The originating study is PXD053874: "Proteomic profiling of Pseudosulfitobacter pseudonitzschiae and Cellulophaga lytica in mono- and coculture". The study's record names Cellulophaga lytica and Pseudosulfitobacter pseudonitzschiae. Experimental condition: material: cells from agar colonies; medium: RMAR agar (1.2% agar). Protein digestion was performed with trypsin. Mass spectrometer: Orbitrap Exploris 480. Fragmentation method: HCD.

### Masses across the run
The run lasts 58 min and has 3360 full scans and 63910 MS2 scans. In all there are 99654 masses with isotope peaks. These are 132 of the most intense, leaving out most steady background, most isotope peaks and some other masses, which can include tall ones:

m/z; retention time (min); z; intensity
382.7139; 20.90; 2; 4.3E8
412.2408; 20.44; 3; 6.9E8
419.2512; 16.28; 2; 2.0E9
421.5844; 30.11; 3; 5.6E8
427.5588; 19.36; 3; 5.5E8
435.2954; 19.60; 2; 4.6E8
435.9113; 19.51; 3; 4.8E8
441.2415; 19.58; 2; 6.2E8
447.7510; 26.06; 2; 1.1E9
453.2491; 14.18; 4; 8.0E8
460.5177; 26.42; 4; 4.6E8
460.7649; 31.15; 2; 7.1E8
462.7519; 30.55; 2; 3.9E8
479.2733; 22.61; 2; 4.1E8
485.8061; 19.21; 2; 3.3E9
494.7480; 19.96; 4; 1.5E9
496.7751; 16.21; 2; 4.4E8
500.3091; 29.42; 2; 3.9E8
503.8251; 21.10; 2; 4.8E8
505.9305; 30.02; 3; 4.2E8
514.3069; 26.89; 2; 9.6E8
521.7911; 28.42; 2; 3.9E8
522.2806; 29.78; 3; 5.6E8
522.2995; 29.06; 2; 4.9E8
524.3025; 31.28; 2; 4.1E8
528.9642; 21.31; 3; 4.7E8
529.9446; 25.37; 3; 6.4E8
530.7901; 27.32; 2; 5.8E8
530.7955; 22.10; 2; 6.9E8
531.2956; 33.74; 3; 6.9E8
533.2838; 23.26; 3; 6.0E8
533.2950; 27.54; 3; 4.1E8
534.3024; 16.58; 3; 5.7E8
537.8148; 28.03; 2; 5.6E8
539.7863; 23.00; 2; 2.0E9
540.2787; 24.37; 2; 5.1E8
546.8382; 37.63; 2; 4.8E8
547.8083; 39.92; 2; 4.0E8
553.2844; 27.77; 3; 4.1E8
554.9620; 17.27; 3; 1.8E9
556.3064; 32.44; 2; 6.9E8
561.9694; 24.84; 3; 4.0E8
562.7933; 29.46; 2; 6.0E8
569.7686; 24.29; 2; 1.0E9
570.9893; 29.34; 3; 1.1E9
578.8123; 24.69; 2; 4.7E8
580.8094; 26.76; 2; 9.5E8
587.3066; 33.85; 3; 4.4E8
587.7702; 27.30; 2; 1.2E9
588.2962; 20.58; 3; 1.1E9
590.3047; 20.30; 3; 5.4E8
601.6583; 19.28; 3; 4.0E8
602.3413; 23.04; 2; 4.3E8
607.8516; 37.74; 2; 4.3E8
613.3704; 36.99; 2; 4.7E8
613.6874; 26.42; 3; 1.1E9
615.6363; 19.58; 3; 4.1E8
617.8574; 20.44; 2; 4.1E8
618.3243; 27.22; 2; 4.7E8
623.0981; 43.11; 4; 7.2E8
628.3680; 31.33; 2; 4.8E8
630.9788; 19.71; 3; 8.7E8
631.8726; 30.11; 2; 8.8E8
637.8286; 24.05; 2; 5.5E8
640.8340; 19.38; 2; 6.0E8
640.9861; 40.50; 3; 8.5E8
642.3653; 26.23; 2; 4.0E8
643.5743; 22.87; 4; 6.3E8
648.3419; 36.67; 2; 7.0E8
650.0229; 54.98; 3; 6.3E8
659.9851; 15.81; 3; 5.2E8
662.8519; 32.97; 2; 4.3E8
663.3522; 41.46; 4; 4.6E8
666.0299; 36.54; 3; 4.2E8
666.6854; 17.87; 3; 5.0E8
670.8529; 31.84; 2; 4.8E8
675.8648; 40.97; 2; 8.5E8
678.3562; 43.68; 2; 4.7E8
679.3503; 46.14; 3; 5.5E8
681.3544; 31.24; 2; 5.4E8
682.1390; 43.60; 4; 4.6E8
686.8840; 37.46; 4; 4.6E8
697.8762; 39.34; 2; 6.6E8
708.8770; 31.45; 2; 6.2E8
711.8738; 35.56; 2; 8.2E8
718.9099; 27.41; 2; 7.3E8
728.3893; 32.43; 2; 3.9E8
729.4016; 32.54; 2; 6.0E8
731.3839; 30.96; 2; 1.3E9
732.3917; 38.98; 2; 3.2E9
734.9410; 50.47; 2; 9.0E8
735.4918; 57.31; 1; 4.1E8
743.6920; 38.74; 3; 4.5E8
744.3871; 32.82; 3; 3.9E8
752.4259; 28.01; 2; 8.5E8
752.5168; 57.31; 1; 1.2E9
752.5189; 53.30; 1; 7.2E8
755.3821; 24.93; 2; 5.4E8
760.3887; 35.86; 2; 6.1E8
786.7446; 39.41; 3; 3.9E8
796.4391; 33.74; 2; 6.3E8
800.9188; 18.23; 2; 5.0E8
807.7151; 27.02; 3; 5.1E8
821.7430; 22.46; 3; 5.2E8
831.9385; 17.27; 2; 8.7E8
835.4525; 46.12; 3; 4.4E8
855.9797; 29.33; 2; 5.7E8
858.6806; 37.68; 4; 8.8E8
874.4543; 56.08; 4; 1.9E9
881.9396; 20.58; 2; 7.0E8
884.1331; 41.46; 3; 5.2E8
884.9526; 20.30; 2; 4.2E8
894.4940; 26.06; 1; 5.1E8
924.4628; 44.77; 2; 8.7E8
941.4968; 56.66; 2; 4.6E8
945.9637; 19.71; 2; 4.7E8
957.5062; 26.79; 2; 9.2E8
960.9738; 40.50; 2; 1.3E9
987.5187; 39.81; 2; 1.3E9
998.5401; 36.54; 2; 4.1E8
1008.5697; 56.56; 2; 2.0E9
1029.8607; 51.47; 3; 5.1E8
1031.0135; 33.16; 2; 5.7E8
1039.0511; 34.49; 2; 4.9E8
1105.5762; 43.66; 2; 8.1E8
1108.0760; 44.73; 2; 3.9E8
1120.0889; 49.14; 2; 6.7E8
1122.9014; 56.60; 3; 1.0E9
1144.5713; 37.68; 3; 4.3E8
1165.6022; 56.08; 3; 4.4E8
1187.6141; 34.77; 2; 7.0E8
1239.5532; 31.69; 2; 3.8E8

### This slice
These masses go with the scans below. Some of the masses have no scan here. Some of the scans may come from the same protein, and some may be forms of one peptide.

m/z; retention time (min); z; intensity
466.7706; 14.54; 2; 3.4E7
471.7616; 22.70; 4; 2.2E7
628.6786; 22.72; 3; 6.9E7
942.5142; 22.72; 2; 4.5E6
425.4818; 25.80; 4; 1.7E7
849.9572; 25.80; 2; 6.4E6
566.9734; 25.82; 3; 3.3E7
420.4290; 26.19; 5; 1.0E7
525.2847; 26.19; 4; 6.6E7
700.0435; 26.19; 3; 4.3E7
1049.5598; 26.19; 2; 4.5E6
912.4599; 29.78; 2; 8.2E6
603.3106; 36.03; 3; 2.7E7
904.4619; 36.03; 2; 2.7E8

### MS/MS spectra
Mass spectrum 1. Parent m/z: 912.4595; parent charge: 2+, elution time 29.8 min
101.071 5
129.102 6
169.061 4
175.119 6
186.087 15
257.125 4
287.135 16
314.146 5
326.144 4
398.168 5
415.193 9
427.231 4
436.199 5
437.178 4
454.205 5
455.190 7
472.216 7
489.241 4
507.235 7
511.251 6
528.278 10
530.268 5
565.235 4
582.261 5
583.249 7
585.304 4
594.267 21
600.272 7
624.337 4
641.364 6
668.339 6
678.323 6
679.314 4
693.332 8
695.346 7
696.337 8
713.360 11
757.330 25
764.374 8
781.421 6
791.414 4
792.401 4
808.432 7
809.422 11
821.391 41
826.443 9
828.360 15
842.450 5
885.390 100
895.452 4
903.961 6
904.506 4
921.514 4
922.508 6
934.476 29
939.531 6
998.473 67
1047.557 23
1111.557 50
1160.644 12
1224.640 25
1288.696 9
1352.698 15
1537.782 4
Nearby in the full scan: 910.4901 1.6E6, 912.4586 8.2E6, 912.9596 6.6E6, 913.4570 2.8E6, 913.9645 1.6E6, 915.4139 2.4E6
Annotation: 175.119 is y1 +R; 436.199 is y3 +M[+15.9949]N; 507.235 is y4 +A; 594.267 is y5 +S; 757.330 is y6 +Y; 828.360 is y7 +A; 885.390 is y8 +G; 998.473 is y9 +L; 1111.557 is y10 +L; 1224.640 is y11 +L; 1352.698 is y12 +Q; 1537.782 is y14 +GQ; 186.087 is b2 +GQ; 287.135 is b3 +T; 472.216 is b5 +GQ; 600.272 is b6 +Q; 713.360 is b7 +L; 826.443 is b8 +L; 939.531 is b9 +L; 530.268 is y5-CH4SO; 693.332 is y6-CH4SO; 764.374 is y7-CH4SO; 821.391 is y8-CH4SO; 934.476 is y9-CH4SO; 1047.557 is y10-CH4SO; 1160.644 is y11-CH4SO; 1288.696 is y12-CH4SO; 668.339 is y12-NH3++; 169.061 is b2-NH3; 326.144 is b4-H2O; 454.205 is b5-H2O; 455.190 is b5-NH3; 582.261 is b6-H2O; 583.249 is b6-NH3; 695.346 is b7-H2O; 696.337 is b7-NH3; 808.432 is b8-H2O; 809.422 is b8-NH3; 921.514 is b9-H2O; 922.508 is b9-NH3; 257.125 is internal-QQ; 314.146 is internal-GQQ; 415.193 is internal-QTGQ; 427.231 is internal-GQQL; 101.071 is Imm-Q
Peptide matches: {"GQTGQQLLLGAYSAM[+15.9949]NR": 0.99}
Protein: succinate dehydrogenase (Celly_1407, F0RHX0)

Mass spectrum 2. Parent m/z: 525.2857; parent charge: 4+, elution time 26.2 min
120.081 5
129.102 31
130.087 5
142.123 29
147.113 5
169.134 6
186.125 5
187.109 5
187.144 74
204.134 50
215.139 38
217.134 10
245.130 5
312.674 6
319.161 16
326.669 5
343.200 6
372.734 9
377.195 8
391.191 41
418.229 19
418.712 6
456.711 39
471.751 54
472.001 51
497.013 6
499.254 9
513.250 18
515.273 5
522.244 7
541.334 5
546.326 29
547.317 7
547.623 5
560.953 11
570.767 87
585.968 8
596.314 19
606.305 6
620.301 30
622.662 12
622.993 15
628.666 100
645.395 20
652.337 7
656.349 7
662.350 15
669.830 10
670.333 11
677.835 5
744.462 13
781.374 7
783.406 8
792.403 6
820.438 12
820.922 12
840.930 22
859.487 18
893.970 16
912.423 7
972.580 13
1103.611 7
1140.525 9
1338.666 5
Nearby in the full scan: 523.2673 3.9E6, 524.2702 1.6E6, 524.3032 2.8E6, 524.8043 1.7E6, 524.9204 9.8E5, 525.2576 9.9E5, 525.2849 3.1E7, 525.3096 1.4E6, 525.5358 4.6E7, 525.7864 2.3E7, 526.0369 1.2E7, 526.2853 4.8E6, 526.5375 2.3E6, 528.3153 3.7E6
Annotation: 147.113 is y1 +K; 204.134 is y2 +G; 319.161 is y3 +D; 418.229 is y4 +V; 546.326 is y5 +K; 645.395 is y6 +V; 744.462 is y7 +V; 372.734 is y7++; 859.487 is y8 +D; 972.580 is y9 +L; 1103.611 is y10 +M; 820.438 is y14++; 893.970 is y15++ +F; 596.314 is y15+++; 628.666 is y16+++ +P; 471.751 is y16++++; 662.350 is y17+++ +T; 497.013 is y17++++; 215.139 is b2 +IT; 677.835 is b11++; 129.102 is y1-H2O; 130.087 is y1-NH3; 186.125 is y2-H2O; 187.109 is y2-NH3; 187.144 is a2; 217.134 is internal-PF-CO; 245.130 is internal-PF; 343.200 is internal-KVD; 515.273 is internal-PFNR; 652.337 is internal-PFNRH; 781.374 is internal-PFNRHE; 120.081 is Imm-F; 472.001 is y16++++ isotope
Peptide matches: {"ITPFNRHEMLDVVKVDGK": 0.99}
Protein: succinate dehydrogenase (Celly_1407, F0RHX0)

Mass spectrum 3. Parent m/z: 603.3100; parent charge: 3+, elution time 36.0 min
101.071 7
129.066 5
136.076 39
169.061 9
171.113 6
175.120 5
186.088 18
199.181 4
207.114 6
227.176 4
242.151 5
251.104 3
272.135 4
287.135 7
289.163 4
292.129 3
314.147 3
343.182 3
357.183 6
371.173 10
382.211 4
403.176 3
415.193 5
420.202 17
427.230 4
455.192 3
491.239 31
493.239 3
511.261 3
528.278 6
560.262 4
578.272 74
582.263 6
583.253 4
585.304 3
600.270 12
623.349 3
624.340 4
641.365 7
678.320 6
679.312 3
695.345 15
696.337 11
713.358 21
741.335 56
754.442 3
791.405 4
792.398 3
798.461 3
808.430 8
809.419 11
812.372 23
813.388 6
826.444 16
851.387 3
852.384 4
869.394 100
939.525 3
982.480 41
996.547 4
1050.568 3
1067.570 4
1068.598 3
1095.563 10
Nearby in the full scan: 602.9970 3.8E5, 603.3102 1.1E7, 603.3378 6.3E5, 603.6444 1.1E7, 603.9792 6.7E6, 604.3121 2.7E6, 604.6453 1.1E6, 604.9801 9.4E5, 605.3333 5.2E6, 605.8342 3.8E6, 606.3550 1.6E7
Relative to scan 1, this peptide measures about 16.00 Da lighter. Recurring here: that scan's b2, b3, b6, b7, b8, b9 and y1. Moved by the same mass: scan 1's y3 to 420.202, y4 to 491.239, y5 to 578.272, y6 to 741.335, y7 to 812.372.
Annotation: 175.120 is y1 +R; 289.163 is y2 +N; 420.202 is y3 +M; 491.239 is y4 +A; 578.272 is y5 +S; 741.335 is y6 +Y; 371.173 is y6++; 812.372 is y7 +A; 869.394 is y8 +G; 982.480 is y9 +L; 1095.563 is y10 +L; 186.088 is b2 +GQ; 287.135 is b3 +T; 600.270 is b6 +GQQ; 713.358 is b7 +L; 826.444 is b8 +L; 939.525 is b9 +L; 996.547 is b10 +G; 272.135 is y2-NH3; 403.176 is y3-NH3; 560.262 is y5-H2O; 851.387 is y8-H2O; 169.061 is b2-NH3; 455.192 is b5-NH3; 582.263 is b6-H2O; 583.253 is b6-NH3; 695.345 is b7-H2O; 696.337 is b7-NH3; 808.430 is b8-H2O; 809.419 is b8-NH3; 1050.568 is b11-NH3; 129.066 is internal-GA; 171.113 is internal-LG; 199.181 is internal-LL-CO; 227.176 is internal-LL; 242.151 is internal-QL; 251.104 is internal-YS; 292.129 is internal-GAY; 314.147 is internal-GQQ; 415.193 is internal-QTGQ; 427.230 is internal-GQQL; 101.071 is Imm-Q; 136.076 is Imm-Y
Peptide matches: {"GQTGQQLLLGAYSAMNR": 0.99}
Protein: succinate dehydrogenase (Celly_1407, F0RHX0)

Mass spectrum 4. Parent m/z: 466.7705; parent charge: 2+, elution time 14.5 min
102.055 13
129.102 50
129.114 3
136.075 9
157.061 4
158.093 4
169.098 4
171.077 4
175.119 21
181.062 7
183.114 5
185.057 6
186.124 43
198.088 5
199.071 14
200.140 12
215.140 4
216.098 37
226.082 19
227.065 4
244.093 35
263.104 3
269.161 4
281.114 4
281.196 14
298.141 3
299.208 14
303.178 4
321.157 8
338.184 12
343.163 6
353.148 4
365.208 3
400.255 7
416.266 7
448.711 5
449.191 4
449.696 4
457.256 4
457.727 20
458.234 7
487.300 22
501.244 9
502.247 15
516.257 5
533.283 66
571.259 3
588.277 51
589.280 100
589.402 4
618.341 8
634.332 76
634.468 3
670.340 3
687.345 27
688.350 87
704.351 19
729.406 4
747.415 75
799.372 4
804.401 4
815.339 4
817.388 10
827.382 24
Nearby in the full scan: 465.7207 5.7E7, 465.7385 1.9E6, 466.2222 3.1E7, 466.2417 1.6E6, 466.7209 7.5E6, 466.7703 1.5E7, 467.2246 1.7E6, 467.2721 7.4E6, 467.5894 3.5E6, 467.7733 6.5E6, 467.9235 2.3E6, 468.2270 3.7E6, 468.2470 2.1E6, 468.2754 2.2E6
Annotation: 175.119 is y1 +R; 533.283 is y4 +PFN; 634.332 is y5 +T; 747.415 is y6 +I; 186.124 is b2 +GK; 299.208 is b3 +I; 400.255 is b4 +T; 158.093 is y1-NH3; 516.257 is y4-NH3; 729.406 is y6-H2O; 365.208 is y6-H2O++; 169.098 is b2-NH3; 281.196 is b3-H2O; 129.114 is Imm-R
Peptide matches: {"GKITPFNR": 0.95}
Protein: succinate dehydrogenase (Celly_1407, F0RHX0)

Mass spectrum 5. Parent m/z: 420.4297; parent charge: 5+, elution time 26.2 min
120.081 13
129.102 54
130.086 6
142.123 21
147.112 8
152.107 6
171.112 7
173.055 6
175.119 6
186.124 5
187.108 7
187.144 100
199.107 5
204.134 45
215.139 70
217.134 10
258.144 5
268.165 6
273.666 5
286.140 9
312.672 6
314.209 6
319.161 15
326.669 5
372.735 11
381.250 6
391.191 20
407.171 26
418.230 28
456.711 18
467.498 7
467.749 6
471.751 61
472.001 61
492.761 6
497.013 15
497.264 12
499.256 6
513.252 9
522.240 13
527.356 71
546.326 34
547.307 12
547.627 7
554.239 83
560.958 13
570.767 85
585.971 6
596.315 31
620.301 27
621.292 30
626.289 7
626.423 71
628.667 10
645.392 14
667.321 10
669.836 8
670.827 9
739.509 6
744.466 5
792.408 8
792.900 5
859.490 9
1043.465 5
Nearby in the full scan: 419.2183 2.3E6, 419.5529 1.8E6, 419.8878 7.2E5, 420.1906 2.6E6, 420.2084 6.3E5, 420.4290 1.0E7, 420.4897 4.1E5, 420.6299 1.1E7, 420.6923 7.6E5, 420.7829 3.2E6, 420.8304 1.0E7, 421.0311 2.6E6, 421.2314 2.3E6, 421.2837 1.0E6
Same neutral mass as scan 2, in a different charge state and at about the same time. Recurring here: scan 2's y4, y5, y6, y7, y7++, y8, y15+++ and y16+++.
Annotation: 147.112 is y1 +K; 204.134 is y2 +G; 319.161 is y3 +D; 418.230 is y4 +V; 546.326 is y5 +K; 273.666 is y5++; 645.392 is y6 +V; 744.466 is y7 +V; 372.735 is y7++; 859.490 is y8 +D; 596.315 is y15+++; 628.667 is y16+++ +P; 215.139 is b2 +IT; 129.102 is y1-H2O; 130.086 is y1-NH3; 186.124 is y2-H2O; 187.108 is y2-NH3; 187.144 is a2; 120.081 is Imm-F
Peptide matches: {"ITPFNRHEMLDVVKVDGK": 0.99}
Protein: succinate dehydrogenase (Celly_1407, F0RHX0)
Likely co-fragmented peptide: TLVPAVIK, 2+, precursor 420.78. Ions: 314.209 is b3; 527.356 is y5; 626.423 is y6; 739.509 is y7

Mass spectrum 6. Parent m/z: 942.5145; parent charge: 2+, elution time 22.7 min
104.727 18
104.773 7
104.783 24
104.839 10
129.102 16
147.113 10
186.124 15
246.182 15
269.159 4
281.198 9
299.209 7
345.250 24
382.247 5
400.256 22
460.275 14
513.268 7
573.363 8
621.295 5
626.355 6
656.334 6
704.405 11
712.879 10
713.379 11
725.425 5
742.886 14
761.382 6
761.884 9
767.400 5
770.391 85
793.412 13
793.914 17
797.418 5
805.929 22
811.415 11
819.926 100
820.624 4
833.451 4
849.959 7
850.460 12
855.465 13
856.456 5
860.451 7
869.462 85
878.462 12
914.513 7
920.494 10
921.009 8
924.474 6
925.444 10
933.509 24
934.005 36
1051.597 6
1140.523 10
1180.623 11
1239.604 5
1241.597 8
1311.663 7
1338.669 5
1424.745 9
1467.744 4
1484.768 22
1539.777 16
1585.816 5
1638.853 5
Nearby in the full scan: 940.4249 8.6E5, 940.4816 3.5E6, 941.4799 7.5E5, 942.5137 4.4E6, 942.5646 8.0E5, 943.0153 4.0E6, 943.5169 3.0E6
Relative to scan 4, this peptide measures about 951.49 Da heavier. Recurring here: scan 4's b2, b3 and b4. Moved by the same mass: scan 4's y4 to 1484.768 (y12 here), y5 to 1585.816 (y13 here).
Annotation: 147.113 is y1 +K; 246.182 is y2 +V; 345.250 is y3 +V; 460.275 is y4 +D; 573.363 is y5 +L; 704.405 is y6 +M; 833.451 is y7 +E; 1484.768 is y12; 742.886 is y12++; 1585.816 is y13 +T; 793.412 is y13++; 849.959 is y14++ +I; 186.124 is b2 +GK; 299.209 is b3 +I; 400.256 is b4 +T; 914.513 is b8; 1180.623 is b10 +HE; 1311.663 is b11 +M; 656.334 is b11++; 1424.745 is b12 +L; 712.879 is b12++; 1539.777 is b13 +D; 770.391 is b13++; 1638.853 is b14 +V; 819.926 is b14++; 869.462 is b15++ +V; 129.102 is y1-H2O; 1467.744 is y12-NH3; 281.198 is b3-H2O; 382.247 is b4-H2O; 761.382 is b13-H2O++; 761.884 is b13-NH3++; 811.415 is b14-NH3++; 860.451 is b15-H2O++; 933.509 is p-H2O++; 934.005 is p-NH3++; 713.379 is b12++ isotope; 793.914 is y13++ isotope; 850.460 is y14++ isotope
Peptide matches: {"GKITPFNRHEMLDVVK": 0.99}
Protein: succinate dehydrogenase (Celly_1407, F0RHX0)

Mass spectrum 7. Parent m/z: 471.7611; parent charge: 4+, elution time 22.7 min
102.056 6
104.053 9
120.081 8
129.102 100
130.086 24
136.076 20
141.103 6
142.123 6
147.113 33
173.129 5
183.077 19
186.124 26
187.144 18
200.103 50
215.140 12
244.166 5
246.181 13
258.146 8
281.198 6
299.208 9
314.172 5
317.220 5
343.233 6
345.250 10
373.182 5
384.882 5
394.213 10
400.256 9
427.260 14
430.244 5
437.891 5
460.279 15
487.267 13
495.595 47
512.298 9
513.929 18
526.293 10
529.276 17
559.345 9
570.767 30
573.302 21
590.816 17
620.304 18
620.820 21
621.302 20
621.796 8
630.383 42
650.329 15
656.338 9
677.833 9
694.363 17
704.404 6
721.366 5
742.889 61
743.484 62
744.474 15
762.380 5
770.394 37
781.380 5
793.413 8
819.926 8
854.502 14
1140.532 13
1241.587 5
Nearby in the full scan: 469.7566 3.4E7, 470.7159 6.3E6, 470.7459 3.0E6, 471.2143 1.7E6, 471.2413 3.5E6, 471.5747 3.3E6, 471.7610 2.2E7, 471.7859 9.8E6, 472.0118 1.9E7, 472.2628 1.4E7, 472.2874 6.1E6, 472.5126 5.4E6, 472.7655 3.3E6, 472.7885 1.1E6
The same neutral mass as scan 6, at another charge and at about the same time. Recurring here: that scan's b14++, y1, y2, y3, y4, y6, y12++ and y13++.
Annotation: 147.113 is y1 +K; 246.181 is y2 +V; 345.250 is y3 +V; 173.129 is y3++; 460.279 is y4 +D; 704.404 is y6 +ML; 694.363 is y11++; 742.889 is y12++ +P; 495.595 is y12+++; 793.413 is y13++ +T; 529.276 is y13+++; 186.124 is b2 +GK; 299.208 is b3 +I; 400.256 is b4 +T; 526.293 is b9++; 590.816 is b10++ +E; 394.213 is b10+++; 656.338 is b11++ +M; 437.891 is b11+++; 770.394 is b13++ +LD; 513.929 is b13+++; 819.926 is b14++ +V; 129.102 is y1-H2O; 130.086 is y1-NH3; 281.198 is b3-H2O; 141.103 is b3-H2O++; 187.144 is internal-IT-CO; 215.140 is internal-IT; 314.172 is internal-DVV; 343.233 is internal-KIT; 781.380 is internal-PFNRHE; 102.056 is Imm-E; 104.053 is Imm-M; 120.081 is Imm-F
Peptide matches: {"GKITPFNRHEMLDVVK": 0.99}
Protein: succinate dehydrogenase (Celly_1407, F0RHX0)

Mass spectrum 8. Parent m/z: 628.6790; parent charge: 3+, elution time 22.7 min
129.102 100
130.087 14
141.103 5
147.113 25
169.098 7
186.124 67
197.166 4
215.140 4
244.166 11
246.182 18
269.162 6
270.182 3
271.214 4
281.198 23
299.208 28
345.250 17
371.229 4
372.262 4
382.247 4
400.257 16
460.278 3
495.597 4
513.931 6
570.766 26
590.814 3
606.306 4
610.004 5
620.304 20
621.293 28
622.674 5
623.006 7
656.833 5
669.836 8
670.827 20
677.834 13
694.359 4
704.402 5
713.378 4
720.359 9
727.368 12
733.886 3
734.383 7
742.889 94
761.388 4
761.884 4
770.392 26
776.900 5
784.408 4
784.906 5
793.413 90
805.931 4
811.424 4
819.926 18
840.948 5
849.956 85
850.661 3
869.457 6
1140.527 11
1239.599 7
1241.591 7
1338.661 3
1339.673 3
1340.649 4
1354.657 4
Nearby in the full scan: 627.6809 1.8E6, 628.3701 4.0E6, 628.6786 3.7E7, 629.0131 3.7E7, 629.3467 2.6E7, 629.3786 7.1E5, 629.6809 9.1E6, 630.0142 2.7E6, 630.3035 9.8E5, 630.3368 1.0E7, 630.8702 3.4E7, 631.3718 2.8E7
The same neutral mass as scan 7, at another charge and at about the same time. Recurring here: scan 7's y1, y2, y3, y4, y6, y11++, y12++ and y13++.
Annotation: 147.113 is y1 +K; 246.182 is y2 +V; 345.250 is y3 +V; 460.278 is y4 +D; 704.402 is y6 +ML; 694.359 is y11++; 742.889 is y12++ +P; 793.413 is y13++ +T; 849.956 is y14++ +I; 186.124 is b2 +GK; 299.208 is b3 +I; 400.257 is b4 +T; 590.814 is b10++; 770.392 is b13++ +MLD; 819.926 is b14++ +V; 869.457 is b15++ +V; 129.102 is y1-H2O; 130.087 is y1-NH3; 733.886 is y12-H2O++; 734.383 is y12-NH3++; 784.408 is y13-H2O++; 784.906 is y13-NH3++; 840.948 is y14-H2O++; 169.098 is b2-NH3; 281.198 is b3-H2O; 141.103 is b3-H2O++; 382.247 is b4-H2O; 761.388 is b13-H2O++; 761.884 is b13-NH3++; 271.214 is a3; 372.262 is a4; 622.674 is p-H2O+++; 623.006 is p-NH3+++; 215.140 is internal-IT
Peptide matches: {"GKITPFNRHEMLDVVK": 0.99}
Protein: succinate dehydrogenase (Celly_1407, F0RHX0)

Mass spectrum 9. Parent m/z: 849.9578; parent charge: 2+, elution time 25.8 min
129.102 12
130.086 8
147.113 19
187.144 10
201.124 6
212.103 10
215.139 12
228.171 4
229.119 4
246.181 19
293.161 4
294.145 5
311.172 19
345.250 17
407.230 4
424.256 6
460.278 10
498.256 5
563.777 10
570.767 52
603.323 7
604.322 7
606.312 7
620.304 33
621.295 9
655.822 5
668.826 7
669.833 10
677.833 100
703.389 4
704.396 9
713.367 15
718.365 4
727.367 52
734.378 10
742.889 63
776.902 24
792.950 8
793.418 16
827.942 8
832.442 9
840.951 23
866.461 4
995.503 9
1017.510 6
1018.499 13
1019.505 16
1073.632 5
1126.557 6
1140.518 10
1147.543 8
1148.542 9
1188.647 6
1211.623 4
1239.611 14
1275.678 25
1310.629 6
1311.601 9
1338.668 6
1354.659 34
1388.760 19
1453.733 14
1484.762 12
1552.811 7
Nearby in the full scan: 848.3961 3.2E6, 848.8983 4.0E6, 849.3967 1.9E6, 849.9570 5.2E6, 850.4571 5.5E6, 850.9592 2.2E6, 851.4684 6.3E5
Compared with scan 6, this peptide measures about 185.11 Da lighter. Shared peaks include that scan's y1, y2, y3, y4, y6, y12, y12++ and y13++. Moved by the same mass, divided by the ion's charge: scan 6's b4 to 215.139 (b2 here), b10 to 995.503 (b8 here), b11 to 1126.557 (b9 here), b11++ to 563.777 (b9++ here), b13 to 1354.659 (b11 here).
Annotation: 147.113 is y1 +K; 246.181 is y2 +V; 345.250 is y3 +V; 460.278 is y4 +D; 704.396 is y6 +ML; 1484.762 is y12; 742.889 is y12++; 793.418 is y13++ +T; 215.139 is b2 +IT; 866.461 is b7; 995.503 is b8 +E; 498.256 is b8++; 1126.557 is b9 +M; 563.777 is b9++; 1354.659 is b11 +LD; 677.833 is b11++; 1453.733 is b12 +V; 727.367 is b12++; 776.902 is b13++ +V; 129.102 is y1-H2O; 130.086 is y1-NH3; 228.171 is y2-H2O; 734.378 is y12-NH3++; 668.826 is b11-H2O++; 718.365 is b12-H2O++; 187.144 is a2; 840.951 is p-H2O++; 201.124 is internal-LD-CO; 229.119 is internal-LD
Peptide matches: {"ITPFNRHEMLDVVK": 0.99}
Protein: succinate dehydrogenase (Celly_1407, F0RHX0)

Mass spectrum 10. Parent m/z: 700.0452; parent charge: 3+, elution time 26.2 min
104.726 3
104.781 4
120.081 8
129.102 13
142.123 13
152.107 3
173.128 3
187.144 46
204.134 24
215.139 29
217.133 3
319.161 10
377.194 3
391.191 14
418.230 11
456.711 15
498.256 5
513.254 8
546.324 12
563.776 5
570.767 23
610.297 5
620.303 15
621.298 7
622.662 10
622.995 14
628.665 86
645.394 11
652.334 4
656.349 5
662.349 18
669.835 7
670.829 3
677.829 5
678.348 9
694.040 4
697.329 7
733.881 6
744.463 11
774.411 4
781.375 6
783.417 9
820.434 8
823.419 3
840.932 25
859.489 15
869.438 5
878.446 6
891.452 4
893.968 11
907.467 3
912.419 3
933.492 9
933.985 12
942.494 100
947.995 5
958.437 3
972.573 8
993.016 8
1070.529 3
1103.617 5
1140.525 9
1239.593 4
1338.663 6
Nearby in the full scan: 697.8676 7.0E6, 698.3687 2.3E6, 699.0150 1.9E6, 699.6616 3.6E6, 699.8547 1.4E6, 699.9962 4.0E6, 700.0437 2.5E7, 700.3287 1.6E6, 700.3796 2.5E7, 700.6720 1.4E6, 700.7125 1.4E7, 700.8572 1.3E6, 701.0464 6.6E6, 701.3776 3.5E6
Same neutral mass as scan 2, in a different charge state and at about the same time. Recurring here: that scan's y7, y8, y9, y10, y14++, y15++, y16+++ and y17+++.
Annotation: 204.134 is y2 +GK; 319.161 is y3 +D; 418.230 is y4 +V; 546.324 is y5 +K; 645.394 is y6 +V; 744.463 is y7 +V; 859.489 is y8 +D; 972.573 is y9 +L; 1103.617 is y10 +M; 820.434 is y14++; 893.968 is y15++ +F; 942.494 is y16++ +P; 628.665 is y16+++; 993.016 is y17++ +T; 662.349 is y17+++; 215.139 is b2 +IT; 498.256 is b8++; 563.776 is b9++ +M; 677.829 is b11++ +LD; 947.995 is b16++; 129.102 is y1-H2O; 933.492 is y16-H2O++; 933.985 is y16-NH3++; 187.144 is a2; 694.040 is p-H2O+++; 652.334 is internal-PFNRH; 781.375 is internal-PFNRHE; 120.081 is Imm-F
Peptide matches: {"ITPFNRHEMLDVVKVDGK": 0.99}
Protein: succinate dehydrogenase (Celly_1407, F0RHX0)

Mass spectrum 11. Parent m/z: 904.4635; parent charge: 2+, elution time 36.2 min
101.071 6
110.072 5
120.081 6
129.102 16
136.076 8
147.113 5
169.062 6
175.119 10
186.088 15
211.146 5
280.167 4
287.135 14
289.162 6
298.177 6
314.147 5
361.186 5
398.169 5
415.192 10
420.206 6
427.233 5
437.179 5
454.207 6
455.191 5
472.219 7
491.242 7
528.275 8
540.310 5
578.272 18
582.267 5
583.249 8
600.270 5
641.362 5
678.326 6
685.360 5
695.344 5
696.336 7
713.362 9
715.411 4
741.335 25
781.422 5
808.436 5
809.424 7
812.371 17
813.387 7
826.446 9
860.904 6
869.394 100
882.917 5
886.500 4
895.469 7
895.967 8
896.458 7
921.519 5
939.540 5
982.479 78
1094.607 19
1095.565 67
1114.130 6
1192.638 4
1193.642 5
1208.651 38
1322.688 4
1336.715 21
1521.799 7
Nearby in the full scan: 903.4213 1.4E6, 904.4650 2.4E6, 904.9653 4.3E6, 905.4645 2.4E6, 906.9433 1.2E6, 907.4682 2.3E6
Same neutral mass as scan 3, at another charge and at about the same time. Recurring here: that scan's y3, y4, y5, y6, y7, y8, y9 and y10.
Annotation: 175.119 is y1 +R; 289.162 is y2 +N; 420.206 is y3 +M; 491.242 is y4 +A; 578.272 is y5 +S; 741.335 is y6 +Y; 812.371 is y7 +A; 869.394 is y8 +G; 982.479 is y9 +L; 1095.565 is y10 +L; 1208.651 is y11 +L; 1336.715 is y12 +Q; 1521.799 is y14 +GQ; 186.088 is b2 +GQ; 287.135 is b3 +T; 472.219 is b5 +GQ; 600.270 is b6 +Q; 713.362 is b7 +L; 826.446 is b8 +L; 939.540 is b9 +L; 169.062 is b2-NH3; 454.207 is b5-H2O; 455.191 is b5-NH3; 582.267 is b6-H2O; 583.249 is b6-NH3; 695.344 is b7-H2O; 696.336 is b7-NH3; 808.436 is b8-H2O; 809.424 is b8-NH3; 921.519 is b9-H2O; 685.360 is a7; 895.469 is p-H2O++; 314.147 is internal-GQQ; 415.192 is internal-QTGQ; 427.233 is internal-GQQL; 101.071 is Imm-Q; 136.076 is Imm-Y; 895.967 is p-H2O++ isotope
Peptide matches: {"GQTGQQLLLGAYSAMNR": 0.99}
Protein: succinate dehydrogenase (Celly_1407, F0RHX0)

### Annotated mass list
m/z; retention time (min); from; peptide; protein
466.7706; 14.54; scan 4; GKITPFNR; succinate dehydrogenase (F0RHX0)
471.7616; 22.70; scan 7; GKITPFNRHEMLDVVK; succinate dehydrogenase (F0RHX0)
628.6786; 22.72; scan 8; GKITPFNRHEMLDVVK; succinate dehydrogenase (F0RHX0)
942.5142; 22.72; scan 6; GKITPFNRHEMLDVVK; succinate dehydrogenase (F0RHX0)
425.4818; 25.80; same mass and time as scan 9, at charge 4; ITPFNRHEMLDVVK; succinate dehydrogenase (F0RHX0)
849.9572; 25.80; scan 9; ITPFNRHEMLDVVK; succinate dehydrogenase (F0RHX0)
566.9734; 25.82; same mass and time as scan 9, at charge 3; ITPFNRHEMLDVVK; succinate dehydrogenase (F0RHX0)
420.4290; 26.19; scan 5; ITPFNRHEMLDVVKVDGK; succinate dehydrogenase (F0RHX0)
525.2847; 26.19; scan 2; ITPFNRHEMLDVVKVDGK; succinate dehydrogenase (F0RHX0)
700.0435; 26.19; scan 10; ITPFNRHEMLDVVKVDGK; succinate dehydrogenase (F0RHX0)
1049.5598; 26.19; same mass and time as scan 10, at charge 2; ITPFNRHEMLDVVKVDGK; succinate dehydrogenase (F0RHX0)
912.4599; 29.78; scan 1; GQTGQQLLLGAYSAM[+15.9949]NR; succinate dehydrogenase (F0RHX0)
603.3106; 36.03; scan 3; GQTGQQLLLGAYSAMNR; succinate dehydrogenase (F0RHX0)
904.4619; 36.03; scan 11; GQTGQQLLLGAYSAMNR; succinate dehydrogenase (F0RHX0)

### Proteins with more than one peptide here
- Scans 1, 2, 3, 4, 5, 6, 7, 8, 9, 10 and 11: 5 peptides of succinate dehydrogenase (Celly_1407, F0RHX0). These scans cover residues 161-177 and 182-201 of its 671 residues.